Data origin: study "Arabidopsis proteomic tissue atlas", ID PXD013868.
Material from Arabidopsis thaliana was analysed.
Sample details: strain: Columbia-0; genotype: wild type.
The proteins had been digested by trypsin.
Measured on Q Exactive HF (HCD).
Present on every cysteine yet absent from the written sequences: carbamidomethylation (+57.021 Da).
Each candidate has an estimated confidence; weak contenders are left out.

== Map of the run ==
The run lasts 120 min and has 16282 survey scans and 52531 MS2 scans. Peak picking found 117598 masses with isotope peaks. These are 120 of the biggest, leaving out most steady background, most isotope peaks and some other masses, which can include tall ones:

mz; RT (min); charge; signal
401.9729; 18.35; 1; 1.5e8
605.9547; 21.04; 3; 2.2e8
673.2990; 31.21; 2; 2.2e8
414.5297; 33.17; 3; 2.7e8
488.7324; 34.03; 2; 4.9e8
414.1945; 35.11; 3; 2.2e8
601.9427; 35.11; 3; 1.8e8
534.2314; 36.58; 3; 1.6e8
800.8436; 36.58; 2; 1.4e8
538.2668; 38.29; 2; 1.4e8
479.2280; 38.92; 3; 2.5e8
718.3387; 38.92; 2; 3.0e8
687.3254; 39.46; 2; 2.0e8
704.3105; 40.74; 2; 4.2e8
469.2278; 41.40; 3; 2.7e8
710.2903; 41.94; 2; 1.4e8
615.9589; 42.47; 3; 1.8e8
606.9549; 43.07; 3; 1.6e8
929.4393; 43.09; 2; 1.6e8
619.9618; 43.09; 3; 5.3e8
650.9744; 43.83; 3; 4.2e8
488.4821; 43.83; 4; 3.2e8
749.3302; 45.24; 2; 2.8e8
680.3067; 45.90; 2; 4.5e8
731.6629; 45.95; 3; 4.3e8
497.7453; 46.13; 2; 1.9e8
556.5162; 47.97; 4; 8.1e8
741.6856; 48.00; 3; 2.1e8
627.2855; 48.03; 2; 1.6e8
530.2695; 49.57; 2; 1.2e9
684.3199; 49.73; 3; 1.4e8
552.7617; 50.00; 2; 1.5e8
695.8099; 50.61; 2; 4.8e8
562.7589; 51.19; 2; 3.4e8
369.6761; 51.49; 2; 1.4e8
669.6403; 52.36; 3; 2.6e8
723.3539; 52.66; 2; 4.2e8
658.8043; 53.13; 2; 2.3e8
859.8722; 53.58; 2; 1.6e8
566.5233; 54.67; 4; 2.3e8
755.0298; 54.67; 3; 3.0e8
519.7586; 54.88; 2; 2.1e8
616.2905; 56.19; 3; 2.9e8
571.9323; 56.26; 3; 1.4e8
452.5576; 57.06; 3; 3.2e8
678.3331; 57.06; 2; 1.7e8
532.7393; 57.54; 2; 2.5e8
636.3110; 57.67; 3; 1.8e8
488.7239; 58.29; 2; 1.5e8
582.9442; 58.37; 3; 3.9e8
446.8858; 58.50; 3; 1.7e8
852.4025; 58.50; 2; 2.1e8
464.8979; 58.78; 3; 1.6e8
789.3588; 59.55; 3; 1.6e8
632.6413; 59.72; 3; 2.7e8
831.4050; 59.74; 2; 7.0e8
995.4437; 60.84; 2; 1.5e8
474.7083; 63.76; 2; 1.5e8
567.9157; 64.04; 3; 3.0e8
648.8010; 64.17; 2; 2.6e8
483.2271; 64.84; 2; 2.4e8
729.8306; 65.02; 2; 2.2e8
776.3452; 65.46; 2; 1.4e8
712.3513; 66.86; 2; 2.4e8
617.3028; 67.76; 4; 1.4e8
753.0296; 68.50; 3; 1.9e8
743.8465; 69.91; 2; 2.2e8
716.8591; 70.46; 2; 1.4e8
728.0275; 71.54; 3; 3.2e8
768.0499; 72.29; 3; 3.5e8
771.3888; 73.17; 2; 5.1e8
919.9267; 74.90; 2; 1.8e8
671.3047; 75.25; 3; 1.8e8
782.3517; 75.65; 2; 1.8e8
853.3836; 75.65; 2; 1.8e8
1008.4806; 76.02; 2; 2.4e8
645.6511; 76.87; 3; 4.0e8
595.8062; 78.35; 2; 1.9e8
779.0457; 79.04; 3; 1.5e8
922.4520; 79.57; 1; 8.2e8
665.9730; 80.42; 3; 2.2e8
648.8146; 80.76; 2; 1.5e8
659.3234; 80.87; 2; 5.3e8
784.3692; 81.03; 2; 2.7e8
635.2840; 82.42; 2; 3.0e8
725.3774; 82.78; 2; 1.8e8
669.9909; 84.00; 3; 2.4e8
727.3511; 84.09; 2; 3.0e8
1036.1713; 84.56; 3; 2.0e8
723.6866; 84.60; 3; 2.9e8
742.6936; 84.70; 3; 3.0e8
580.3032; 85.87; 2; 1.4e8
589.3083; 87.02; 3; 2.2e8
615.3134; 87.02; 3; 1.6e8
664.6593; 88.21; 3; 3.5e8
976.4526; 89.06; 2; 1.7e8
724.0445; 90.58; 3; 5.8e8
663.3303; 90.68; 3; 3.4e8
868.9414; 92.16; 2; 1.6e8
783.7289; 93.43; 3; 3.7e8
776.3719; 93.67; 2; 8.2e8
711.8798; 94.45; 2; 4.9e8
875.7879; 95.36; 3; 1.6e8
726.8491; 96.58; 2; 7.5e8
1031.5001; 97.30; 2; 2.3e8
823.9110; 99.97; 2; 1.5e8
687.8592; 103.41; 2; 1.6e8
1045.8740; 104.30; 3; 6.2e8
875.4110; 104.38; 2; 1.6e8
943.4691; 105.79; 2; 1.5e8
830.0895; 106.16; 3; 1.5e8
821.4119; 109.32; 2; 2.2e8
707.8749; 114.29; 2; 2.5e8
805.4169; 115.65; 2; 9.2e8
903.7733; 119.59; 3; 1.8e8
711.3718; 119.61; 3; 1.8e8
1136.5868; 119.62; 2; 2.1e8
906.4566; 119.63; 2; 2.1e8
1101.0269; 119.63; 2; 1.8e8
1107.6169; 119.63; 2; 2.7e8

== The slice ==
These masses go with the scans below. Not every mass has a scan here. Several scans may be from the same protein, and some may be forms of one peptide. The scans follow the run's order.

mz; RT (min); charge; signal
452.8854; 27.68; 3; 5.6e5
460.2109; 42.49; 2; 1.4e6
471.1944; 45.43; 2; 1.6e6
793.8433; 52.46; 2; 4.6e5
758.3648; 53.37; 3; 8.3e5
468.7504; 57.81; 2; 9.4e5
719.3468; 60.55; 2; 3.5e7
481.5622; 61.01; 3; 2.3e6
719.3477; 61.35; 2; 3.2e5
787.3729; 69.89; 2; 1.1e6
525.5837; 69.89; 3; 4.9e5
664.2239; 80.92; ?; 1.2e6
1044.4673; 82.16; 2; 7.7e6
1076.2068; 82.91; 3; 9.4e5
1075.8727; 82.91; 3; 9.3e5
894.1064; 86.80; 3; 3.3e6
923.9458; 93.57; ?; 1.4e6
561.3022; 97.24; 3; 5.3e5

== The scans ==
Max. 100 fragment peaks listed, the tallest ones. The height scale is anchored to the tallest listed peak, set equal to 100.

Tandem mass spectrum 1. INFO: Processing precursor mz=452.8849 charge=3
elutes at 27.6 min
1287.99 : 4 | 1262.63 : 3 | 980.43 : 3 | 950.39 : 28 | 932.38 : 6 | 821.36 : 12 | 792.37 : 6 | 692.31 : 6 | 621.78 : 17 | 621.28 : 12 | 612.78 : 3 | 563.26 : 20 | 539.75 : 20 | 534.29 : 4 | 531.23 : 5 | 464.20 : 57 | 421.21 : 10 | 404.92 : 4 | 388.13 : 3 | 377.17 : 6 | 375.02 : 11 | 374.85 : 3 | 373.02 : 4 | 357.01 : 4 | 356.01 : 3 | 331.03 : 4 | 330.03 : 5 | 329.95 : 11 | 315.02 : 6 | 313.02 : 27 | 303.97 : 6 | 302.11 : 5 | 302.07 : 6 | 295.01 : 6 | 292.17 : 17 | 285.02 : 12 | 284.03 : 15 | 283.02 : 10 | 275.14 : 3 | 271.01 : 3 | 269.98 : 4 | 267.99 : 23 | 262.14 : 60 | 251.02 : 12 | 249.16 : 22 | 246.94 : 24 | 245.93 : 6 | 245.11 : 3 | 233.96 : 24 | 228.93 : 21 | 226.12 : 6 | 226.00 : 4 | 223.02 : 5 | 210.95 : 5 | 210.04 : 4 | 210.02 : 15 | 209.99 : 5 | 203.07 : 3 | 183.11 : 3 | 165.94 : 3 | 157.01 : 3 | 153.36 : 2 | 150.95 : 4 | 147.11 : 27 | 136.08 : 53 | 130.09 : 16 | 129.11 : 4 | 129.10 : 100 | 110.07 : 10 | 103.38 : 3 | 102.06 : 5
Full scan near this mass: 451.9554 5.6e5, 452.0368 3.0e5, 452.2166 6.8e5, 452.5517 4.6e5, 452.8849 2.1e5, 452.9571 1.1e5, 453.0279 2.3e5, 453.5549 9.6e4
Peak identities:
- 147.11: y1
- 262.14: y2
- 377.17: y3
- 464.20: y4
- 563.26: y5
- 692.31: y6
- 821.36: y7
- 950.39: y8
- 539.75: y9²⁺
- 621.28: y10²⁺
- 534.29: b4
- 792.37: b6
- 129.10: y1-H2O
- 130.09: y1-NH3
- 245.11: y2-NH3
- 932.38: y8-H2O
- 531.23: y9-NH3²⁺
- 249.16: a2
- 203.07: internal SD
- 292.17: internal YK
- 388.13: internal EEE
- 421.21: internal YKE
- 102.06: imm E
- 136.08: imm Y
- 621.78: y10²⁺ iso1
Rank 1: LYKEEEVSDDK picked at isotope +2
Assignment confidence: 0.99
From: Vacuolar membrane protease (At5g20655, Q0WVZ7)

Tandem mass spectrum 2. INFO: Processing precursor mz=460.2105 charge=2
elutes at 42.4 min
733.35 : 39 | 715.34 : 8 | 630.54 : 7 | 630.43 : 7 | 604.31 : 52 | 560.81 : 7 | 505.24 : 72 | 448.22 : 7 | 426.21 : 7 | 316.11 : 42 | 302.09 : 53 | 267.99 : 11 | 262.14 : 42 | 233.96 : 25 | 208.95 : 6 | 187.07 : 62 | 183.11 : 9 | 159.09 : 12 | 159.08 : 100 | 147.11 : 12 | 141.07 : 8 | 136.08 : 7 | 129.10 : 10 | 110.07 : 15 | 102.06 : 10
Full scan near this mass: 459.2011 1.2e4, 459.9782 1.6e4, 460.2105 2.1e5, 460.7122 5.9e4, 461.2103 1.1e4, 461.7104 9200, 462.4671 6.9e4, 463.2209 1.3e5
Peak identities:
- 147.11: y1
- 262.14: y2
- 448.22: y3
- 505.24: y4
- 604.31: y5
- 733.35: y6
- 187.07: b2
- 316.11: b3
- 129.10: y1-H2O
- 715.34: y6-H2O
- 159.08: a2
- 102.06: imm E
- 159.09: imm W
Rank 1: DAEVGWDK
Assignment confidence: 0.99
From: Vacuolar membrane protease (At5g20655, Q0WVZ7)

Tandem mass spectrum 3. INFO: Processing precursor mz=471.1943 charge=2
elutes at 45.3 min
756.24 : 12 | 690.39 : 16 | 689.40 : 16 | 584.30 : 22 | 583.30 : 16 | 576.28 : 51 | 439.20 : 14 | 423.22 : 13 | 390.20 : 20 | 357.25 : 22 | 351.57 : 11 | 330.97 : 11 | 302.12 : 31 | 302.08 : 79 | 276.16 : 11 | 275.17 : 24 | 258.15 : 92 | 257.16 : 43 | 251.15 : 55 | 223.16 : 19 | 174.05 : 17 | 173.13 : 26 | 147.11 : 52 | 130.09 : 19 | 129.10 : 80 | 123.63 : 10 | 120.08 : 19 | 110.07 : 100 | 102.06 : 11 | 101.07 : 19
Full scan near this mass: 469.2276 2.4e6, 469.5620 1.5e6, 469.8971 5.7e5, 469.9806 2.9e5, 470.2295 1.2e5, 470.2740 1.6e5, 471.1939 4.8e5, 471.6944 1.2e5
Peak identities: no ion series assigned
Rank 1: none found

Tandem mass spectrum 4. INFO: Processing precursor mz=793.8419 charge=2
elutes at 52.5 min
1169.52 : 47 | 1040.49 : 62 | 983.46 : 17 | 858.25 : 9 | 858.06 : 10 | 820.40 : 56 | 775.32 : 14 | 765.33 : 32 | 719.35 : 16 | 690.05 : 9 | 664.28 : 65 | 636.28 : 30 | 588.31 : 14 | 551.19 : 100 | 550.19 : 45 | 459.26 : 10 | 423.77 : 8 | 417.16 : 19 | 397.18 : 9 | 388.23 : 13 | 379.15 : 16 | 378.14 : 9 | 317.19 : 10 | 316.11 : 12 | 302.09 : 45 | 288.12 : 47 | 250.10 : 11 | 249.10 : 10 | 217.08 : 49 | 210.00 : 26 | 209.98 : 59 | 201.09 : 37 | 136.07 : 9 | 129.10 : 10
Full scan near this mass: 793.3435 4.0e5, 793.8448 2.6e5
Peak identities:
- 317.19: y3
- 388.23: y4
- 459.26: y5
- 588.31: y6
- 719.35: y7
- 820.40: y8
- 983.46: y9
- 1040.49: y10
- 1169.52: y11
- 217.08: b2
- 288.12: b3
- 417.16: b4
- 316.11: internal DAE
- 136.07: imm Y
Rank 1: TDAEEGYTMEAAAAR picked at isotope +1
Assignment confidence: 0.99
From: Plastid division protein CDP1, chloroplastic (CDP1, Q8VY16)

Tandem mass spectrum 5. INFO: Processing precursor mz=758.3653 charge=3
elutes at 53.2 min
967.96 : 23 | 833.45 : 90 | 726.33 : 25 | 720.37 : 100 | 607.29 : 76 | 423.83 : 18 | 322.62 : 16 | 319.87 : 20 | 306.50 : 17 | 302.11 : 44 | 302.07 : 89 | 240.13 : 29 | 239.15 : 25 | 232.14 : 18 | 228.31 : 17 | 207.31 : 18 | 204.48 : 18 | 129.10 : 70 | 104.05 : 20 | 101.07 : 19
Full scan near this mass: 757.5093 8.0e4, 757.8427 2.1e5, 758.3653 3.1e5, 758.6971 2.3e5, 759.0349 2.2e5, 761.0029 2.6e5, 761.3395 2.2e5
Peak identities:
- 607.29: y5
- 720.37: y6
- 833.45: y7
- 726.33: b6
- 129.10: y1-H2O
- 239.15: b2-H2O
- 240.13: b2-NH3
- 101.07: imm Q
Rank 1: KQPNEEQQEDDVIITTEEK
Assignment confidence: 0.60
From: Uncharacterized protein (At1g67050, A0A178WAH3), if the peptide is right

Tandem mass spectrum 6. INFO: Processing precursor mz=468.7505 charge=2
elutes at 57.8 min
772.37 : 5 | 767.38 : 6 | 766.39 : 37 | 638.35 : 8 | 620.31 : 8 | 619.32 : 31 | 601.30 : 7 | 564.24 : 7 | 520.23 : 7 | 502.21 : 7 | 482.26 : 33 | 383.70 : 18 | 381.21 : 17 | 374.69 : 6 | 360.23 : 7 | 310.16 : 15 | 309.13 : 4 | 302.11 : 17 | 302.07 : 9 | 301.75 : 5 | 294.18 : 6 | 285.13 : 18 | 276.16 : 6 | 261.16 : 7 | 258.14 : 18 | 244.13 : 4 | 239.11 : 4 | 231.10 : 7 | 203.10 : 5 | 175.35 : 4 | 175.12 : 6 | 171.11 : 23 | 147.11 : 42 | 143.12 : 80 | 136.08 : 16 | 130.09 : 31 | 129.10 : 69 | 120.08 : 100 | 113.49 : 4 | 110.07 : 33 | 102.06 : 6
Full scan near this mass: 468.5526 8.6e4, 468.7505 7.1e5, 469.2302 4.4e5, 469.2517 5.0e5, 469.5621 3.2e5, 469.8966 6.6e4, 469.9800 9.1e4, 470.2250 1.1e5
Peak identities:
- 147.11: y1
- 294.18: y2
- 381.21: y3
- 482.26: y4
- 619.32: y5
- 310.16: y5²⁺
- 766.39: y6
- 383.70: y6²⁺
- 171.11: b2
- 129.10: y1-H2O
- 130.09: y1-NH3
- 601.30: y5-H2O
- 374.69: y6-H2O²⁺
- 772.37: b7-H2O
- 143.12: a2
- 239.11: internal HT
- 285.13: internal FH
- 110.07: imm H
- 120.08: imm F
Rank 1: GLFHTSFK
Assignment confidence: 0.99
From: Dolichyl-diphosphooligosaccharide--protein glycosyltransferase 48 kDa subunit (OST48, Q944K2)

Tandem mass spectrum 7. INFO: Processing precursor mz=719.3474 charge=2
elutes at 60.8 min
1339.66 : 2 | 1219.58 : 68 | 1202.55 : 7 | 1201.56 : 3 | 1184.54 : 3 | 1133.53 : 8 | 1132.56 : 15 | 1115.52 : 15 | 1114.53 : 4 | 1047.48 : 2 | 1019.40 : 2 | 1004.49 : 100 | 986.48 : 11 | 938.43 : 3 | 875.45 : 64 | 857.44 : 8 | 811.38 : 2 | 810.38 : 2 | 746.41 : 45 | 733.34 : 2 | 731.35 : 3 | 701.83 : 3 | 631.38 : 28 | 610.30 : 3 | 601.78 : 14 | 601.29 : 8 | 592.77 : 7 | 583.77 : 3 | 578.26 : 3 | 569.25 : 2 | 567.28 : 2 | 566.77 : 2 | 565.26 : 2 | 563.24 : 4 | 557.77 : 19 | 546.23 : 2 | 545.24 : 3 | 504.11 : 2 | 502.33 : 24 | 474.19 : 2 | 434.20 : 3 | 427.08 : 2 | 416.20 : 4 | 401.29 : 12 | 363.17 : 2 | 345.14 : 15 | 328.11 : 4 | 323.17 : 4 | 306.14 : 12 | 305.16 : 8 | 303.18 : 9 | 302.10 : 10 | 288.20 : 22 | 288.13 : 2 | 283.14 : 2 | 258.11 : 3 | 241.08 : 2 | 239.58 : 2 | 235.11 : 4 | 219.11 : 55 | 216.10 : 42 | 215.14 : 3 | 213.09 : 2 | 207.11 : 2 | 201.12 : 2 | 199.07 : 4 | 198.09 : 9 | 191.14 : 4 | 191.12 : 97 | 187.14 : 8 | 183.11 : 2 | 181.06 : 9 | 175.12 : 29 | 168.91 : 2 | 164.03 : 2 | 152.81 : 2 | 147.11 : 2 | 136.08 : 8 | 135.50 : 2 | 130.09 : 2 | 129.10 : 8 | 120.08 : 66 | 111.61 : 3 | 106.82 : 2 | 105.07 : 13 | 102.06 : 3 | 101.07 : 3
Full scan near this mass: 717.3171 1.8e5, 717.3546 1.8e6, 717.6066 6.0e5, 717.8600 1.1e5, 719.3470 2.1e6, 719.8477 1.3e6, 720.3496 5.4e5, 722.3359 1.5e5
Peak identities:
- 175.12: y1
- 288.20: y2
- 401.29: y3
- 502.33: y4
- 631.38: y5
- 746.41: y6
- 875.45: y7
- 1004.49: y8
- 1132.56: y9
- 566.77: y9²⁺
- 1219.58: y10
- 610.30: y10²⁺
- 219.11: b2
- 306.14: b3
- 434.20: b4
- 563.24: b5
- 857.44: y7-H2O
- 986.48: y8-H2O
- 1114.53: y9-H2O
- 1115.52: y9-NH3
- 557.77: y9-H2O²⁺
- 1201.56: y10-H2O
- 1202.55: y10-NH3
- 601.29: y10-H2O²⁺
- 601.78: y10-NH3²⁺
- 416.20: b4-H2O
- 545.24: b5-H2O
- 1019.40: b9-H2O
- 191.12: a2
- 187.14: internal TI-CO
- 198.09: internal SQ-H2O
- 207.11: internal FS-CO
- 215.14: internal TI
- 216.10: internal SQ
- 235.11: internal FS
- 258.11: internal QE
- 345.14: internal SQE
- 363.17: internal FSQ
- 101.07: imm Q
- 102.06: imm E
- 120.08: imm F
- 567.28: y9²⁺ iso1
Rank 1: AFSQEEDETIIR
Assignment confidence: 0.99
From: Transcription factor MYB73 (MYB73, O23160)

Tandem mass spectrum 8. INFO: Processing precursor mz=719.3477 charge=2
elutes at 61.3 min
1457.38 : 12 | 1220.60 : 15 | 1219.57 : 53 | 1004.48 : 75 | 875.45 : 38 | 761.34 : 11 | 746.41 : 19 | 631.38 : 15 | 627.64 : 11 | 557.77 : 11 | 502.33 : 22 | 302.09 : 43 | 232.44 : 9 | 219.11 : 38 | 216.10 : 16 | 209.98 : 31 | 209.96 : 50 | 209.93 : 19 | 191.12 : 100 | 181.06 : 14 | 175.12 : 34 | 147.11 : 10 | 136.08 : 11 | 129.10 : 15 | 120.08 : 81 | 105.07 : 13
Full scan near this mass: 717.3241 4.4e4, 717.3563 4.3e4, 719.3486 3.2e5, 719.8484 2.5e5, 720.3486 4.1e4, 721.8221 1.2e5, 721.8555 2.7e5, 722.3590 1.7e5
Same precursor as scan 7. The peaks in common include scan 7's b2, y1, y4, y5, y6, y7, y8 and y10.
Peak identities:
- 175.12: y1
- 502.33: y4
- 631.38: y5
- 746.41: y6
- 875.45: y7
- 1004.48: y8
- 1219.57: y10
- 219.11: b2
- 557.77: y9-H2O²⁺
- 191.12: a2
- 216.10: internal SQ
- 120.08: imm F
Rank 1: AFSQEEDETIIR
Assignment confidence: 0.99
From: Transcription factor MYB73 (MYB73, O23160)

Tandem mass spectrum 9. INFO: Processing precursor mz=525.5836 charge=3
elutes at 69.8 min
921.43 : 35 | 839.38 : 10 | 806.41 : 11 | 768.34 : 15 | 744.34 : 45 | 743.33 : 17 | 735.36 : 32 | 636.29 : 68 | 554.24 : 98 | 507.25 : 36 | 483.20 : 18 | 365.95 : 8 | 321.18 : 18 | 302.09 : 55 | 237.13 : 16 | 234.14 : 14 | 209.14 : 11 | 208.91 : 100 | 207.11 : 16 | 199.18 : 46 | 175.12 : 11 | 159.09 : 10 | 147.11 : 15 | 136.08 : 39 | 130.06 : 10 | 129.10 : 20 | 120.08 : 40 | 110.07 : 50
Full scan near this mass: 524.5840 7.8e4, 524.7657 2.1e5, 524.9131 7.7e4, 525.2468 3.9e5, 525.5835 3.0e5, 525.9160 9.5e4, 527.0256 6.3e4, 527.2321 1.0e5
Peak identities:
- 147.11: y1
- 234.14: y2
- 321.18: y3
- 507.25: y4
- 636.29: y5
- 735.36: y6
- 806.41: y7
- 921.43: y8
- 237.13: b2
- 483.20: b4
- 554.24: b5
- 768.34: b7
- 839.38: b8
- 129.10: y1-H2O
- 209.14: a2
- 110.07: imm H
- 159.09: imm W
Rank 1: HVMDAVDAVEWSSK picked at isotope +1
Assignment confidence: 0.99
From: Nuclear pore complex protein NUP214 (NUP214, F4I1T7)

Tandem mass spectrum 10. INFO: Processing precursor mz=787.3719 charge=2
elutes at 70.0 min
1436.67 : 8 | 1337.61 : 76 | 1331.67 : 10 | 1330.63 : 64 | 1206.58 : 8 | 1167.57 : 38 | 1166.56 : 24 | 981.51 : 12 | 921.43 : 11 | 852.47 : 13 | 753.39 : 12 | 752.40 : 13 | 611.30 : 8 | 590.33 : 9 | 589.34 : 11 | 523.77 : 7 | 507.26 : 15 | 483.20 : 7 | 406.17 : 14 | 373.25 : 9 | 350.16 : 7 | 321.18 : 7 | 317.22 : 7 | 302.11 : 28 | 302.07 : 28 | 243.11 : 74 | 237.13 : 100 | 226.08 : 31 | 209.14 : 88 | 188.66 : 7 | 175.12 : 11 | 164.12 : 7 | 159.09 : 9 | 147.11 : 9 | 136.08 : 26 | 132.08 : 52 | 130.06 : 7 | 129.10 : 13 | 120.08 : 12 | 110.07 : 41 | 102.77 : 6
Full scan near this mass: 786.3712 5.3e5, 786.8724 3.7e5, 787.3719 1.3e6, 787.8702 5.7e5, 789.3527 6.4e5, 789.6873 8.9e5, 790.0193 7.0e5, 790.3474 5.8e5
Peak identities:
- 147.11: y1
- 321.18: y3
- 507.26: y4
- 921.43: y8
- 1206.58: y11
- 1337.61: y12
- 1436.67: y13
- 237.13: b2
- 483.20: b4
- 129.10: y1-H2O
- 350.16: b3-H2O
- 209.14: a2
- 110.07: imm H
- 159.09: imm W
Rank 1: HVMDAVDAVEWSSK
Assignment confidence: 0.99
From: Nuclear pore complex protein NUP214 (NUP214, F4I1T7)
Probable second peptide in the scan: NQYGEEVYSEVVR, 2+, precursor 786.37. Ions: y1 175.12, b2 243.11, y3 373.25, b3 406.17, y5 589.34, y6 752.40

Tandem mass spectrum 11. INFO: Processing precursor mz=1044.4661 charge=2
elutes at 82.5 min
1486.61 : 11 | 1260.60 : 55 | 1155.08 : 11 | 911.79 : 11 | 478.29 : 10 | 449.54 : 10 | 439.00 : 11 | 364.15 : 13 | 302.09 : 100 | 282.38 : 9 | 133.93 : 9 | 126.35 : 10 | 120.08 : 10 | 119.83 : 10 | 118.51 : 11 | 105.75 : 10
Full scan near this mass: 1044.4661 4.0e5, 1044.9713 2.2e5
Peak identities:
- 1260.60: y11
- 364.15: b3
- 120.08: imm F
Rank 1: SEFFTSEPYACEPADLPK
Assignment confidence: 0.60
From: Probable serine/threonine-protein kinase At1g54610 (At1g54610, Q9ZVM9), if the peptide is right

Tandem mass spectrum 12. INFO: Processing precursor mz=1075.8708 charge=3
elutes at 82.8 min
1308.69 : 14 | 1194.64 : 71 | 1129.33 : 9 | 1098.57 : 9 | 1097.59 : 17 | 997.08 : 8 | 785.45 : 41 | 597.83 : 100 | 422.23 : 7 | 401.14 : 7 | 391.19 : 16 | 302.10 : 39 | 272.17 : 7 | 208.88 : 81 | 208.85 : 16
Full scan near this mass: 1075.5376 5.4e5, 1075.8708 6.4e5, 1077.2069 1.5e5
Peak identities:
- 391.19: y3
- 785.45: y7
- 1097.59: y10
- 1194.64: y11
- 597.83: y11²⁺
- 1308.69: y12
Rank 1: IGEPISIKEDDAQYDLENPPSQPLAISER picked at isotope +1
Assignment confidence: 0.60
From: Nuclear pore complex protein NUP214 (NUP214, F4I1T7), if the peptide is right

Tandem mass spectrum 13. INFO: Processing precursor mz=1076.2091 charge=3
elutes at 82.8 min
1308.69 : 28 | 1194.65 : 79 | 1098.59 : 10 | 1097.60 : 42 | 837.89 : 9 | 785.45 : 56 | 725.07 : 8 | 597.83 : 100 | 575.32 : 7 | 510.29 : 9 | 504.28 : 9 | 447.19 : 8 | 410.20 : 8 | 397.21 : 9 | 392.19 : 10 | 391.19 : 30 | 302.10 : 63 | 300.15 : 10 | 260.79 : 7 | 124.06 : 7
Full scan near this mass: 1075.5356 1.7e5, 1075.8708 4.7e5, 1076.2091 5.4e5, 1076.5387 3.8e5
Peak identities:
- 391.19: y3
- 504.28: y4
- 575.32: y5
- 785.45: y7
- 1097.60: y10
- 1194.65: y11
- 597.83: y11²⁺
- 1308.69: y12
- 300.15: b3
- 397.21: b4
- 510.29: b5
- 837.89: b15²⁺
- 302.10: internal DDA
- 410.20: internal PPSQ
Rank 1: IGEPISIKEDDAQYDLENPPSQPLAISER picked at isotope +2
Assignment confidence: 0.90
From: Nuclear pore complex protein NUP214 (NUP214, F4I1T7)

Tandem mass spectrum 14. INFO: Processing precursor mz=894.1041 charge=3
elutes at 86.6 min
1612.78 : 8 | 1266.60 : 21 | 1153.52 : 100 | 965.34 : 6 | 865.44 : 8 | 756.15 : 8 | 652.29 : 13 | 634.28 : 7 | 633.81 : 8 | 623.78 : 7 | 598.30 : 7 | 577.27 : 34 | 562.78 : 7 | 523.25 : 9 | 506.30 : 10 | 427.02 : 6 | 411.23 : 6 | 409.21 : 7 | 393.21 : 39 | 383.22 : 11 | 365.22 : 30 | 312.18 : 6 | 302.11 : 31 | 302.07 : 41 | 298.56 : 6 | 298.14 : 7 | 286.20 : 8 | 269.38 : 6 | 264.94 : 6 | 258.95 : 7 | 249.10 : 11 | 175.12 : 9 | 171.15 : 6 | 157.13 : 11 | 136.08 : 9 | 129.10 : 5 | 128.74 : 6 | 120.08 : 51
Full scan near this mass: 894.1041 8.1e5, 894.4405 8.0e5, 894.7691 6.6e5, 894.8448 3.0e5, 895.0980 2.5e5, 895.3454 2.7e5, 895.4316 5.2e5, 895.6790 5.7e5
Peak identities:
- 175.12: y1
- 312.18: y2
- 383.22: y3
- 1153.52: y10
- 577.27: y10²⁺
- 1266.60: y11
- 633.81: y11²⁺
- 1612.78: y15
- 298.14: b3
- 411.23: b4
- 393.21: b4-H2O
- 506.30: b5-H2O
- 120.08: imm F
Rank 1: EPAILVDDNTGAAFLPDDSQLDAHR
Assignment confidence: 0.65
Could also be: EPAILVNDNTGAAFLPDDSQLDAHR picked at isotope +1 - 0.25
More than one peptide fits the precursor and some of the fragments.
From: FAD-dependent oxidoreductase domain-containing protein 1 (AXX17_At5g46970, A0A178UK30), if the peptide is right

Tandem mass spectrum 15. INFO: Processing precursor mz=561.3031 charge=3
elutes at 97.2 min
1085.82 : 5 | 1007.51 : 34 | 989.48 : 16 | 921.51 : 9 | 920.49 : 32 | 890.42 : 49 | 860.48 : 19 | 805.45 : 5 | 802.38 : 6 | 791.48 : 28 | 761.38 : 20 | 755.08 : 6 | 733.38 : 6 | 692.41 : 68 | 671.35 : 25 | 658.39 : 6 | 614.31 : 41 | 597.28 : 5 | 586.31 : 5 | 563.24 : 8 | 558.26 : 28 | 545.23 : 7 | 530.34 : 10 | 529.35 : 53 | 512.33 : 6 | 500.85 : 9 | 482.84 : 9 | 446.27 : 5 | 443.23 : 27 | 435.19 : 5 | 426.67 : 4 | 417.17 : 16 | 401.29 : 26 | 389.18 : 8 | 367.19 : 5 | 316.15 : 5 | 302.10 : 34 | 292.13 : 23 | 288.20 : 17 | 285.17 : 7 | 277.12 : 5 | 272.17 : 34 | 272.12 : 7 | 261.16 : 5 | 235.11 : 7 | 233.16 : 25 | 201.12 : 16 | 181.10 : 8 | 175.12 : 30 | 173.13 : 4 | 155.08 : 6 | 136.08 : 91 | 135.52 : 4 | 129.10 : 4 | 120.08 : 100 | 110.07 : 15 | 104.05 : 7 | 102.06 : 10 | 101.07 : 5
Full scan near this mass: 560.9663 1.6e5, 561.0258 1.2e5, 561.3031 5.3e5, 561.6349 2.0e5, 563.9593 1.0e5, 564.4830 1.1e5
Peak identities:
- 175.12: y1
- 288.20: y2
- 401.29: y3
- 529.35: y4
- 692.41: y5
- 791.48: y6
- 285.17: b2
- 614.31: b5
- 761.38: b6
- 890.42: b7
- 989.48: b8
- 512.33: y4-NH3
- 597.28: b5-NH3
- 101.07: a1
- 277.12: internal FE
- 292.13: internal YQ
- 102.06: imm E
- 104.05: imm M
- 120.08: imm F
- 136.08: imm Y
Rank 1: QRPTMFEVYQLLR picked at isotope +1
Assignment confidence: 0.99
From: Probably inactive leucine-rich repeat receptor-like protein kinase At5g48380 (At5g48380, Q9ASS4)

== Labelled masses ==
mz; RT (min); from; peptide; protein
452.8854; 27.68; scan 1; LYKEEEVSDDK picked at isotope +2; Vacuolar membrane protease (Q0WVZ7)
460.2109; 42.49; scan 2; DAEVGWDK; Vacuolar membrane protease (Q0WVZ7)
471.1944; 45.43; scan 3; unlabelled; -
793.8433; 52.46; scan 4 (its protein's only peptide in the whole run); TDAEEGYTMEAAAAR picked at isotope +1; CDP1 (rests on one peptide)
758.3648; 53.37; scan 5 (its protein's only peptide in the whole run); KQPNEEQQEDDVIITTEEK (uncertain); Uncharacterized protein (A0A178WAH3), if the peptide is right (rests on one peptide)
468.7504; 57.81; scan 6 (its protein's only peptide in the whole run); GLFHTSFK; OST48 (rests on one peptide)
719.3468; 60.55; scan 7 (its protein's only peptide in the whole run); AFSQEEDETIIR; MYB73 (rests on one peptide)
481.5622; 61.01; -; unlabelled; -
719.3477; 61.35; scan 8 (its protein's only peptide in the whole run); AFSQEEDETIIR; MYB73 (rests on one peptide)
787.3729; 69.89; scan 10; HVMDAVDAVEWSSK; NUP214
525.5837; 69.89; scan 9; HVMDAVDAVEWSSK picked at isotope +1; NUP214
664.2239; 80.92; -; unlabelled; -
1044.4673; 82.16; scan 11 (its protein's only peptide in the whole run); SEFFTSEPYACEPADLPK (uncertain); At1g54610, if the peptide is right (rests on one peptide)
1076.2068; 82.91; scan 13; IGEPISIKEDDAQYDLENPPSQPLAISER picked at isotope +2; NUP214
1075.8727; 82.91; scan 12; IGEPISIKEDDAQYDLENPPSQPLAISER picked at isotope +1 (uncertain); NUP214, if the peptide is right
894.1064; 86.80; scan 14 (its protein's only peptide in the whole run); EPAILVDDNTGAAFLPDDSQLDAHR (uncertain); FAD-dependent oxidoreductase domain-containing protein 1 (A0A178UK30), if the peptide is right (rests on one peptide)
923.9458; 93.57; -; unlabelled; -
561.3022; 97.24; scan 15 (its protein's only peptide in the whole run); QRPTMFEVYQLLR picked at isotope +1; At5g48380 (rests on one peptide)

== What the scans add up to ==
- Scans 1 and 2: 2 peptides of Vacuolar membrane protease (At5g20655, Q0WVZ7). These scans cover residues 751-758 and 847-857 of its 910 residues.
- Scans 9, 10 and 13: 2 peptides of Nuclear pore complex protein NUP214 (NUP214, F4I1T7). These scans cover residues 25-53 and 182-195 of its 1819 residues. Scan 12 may belong here too.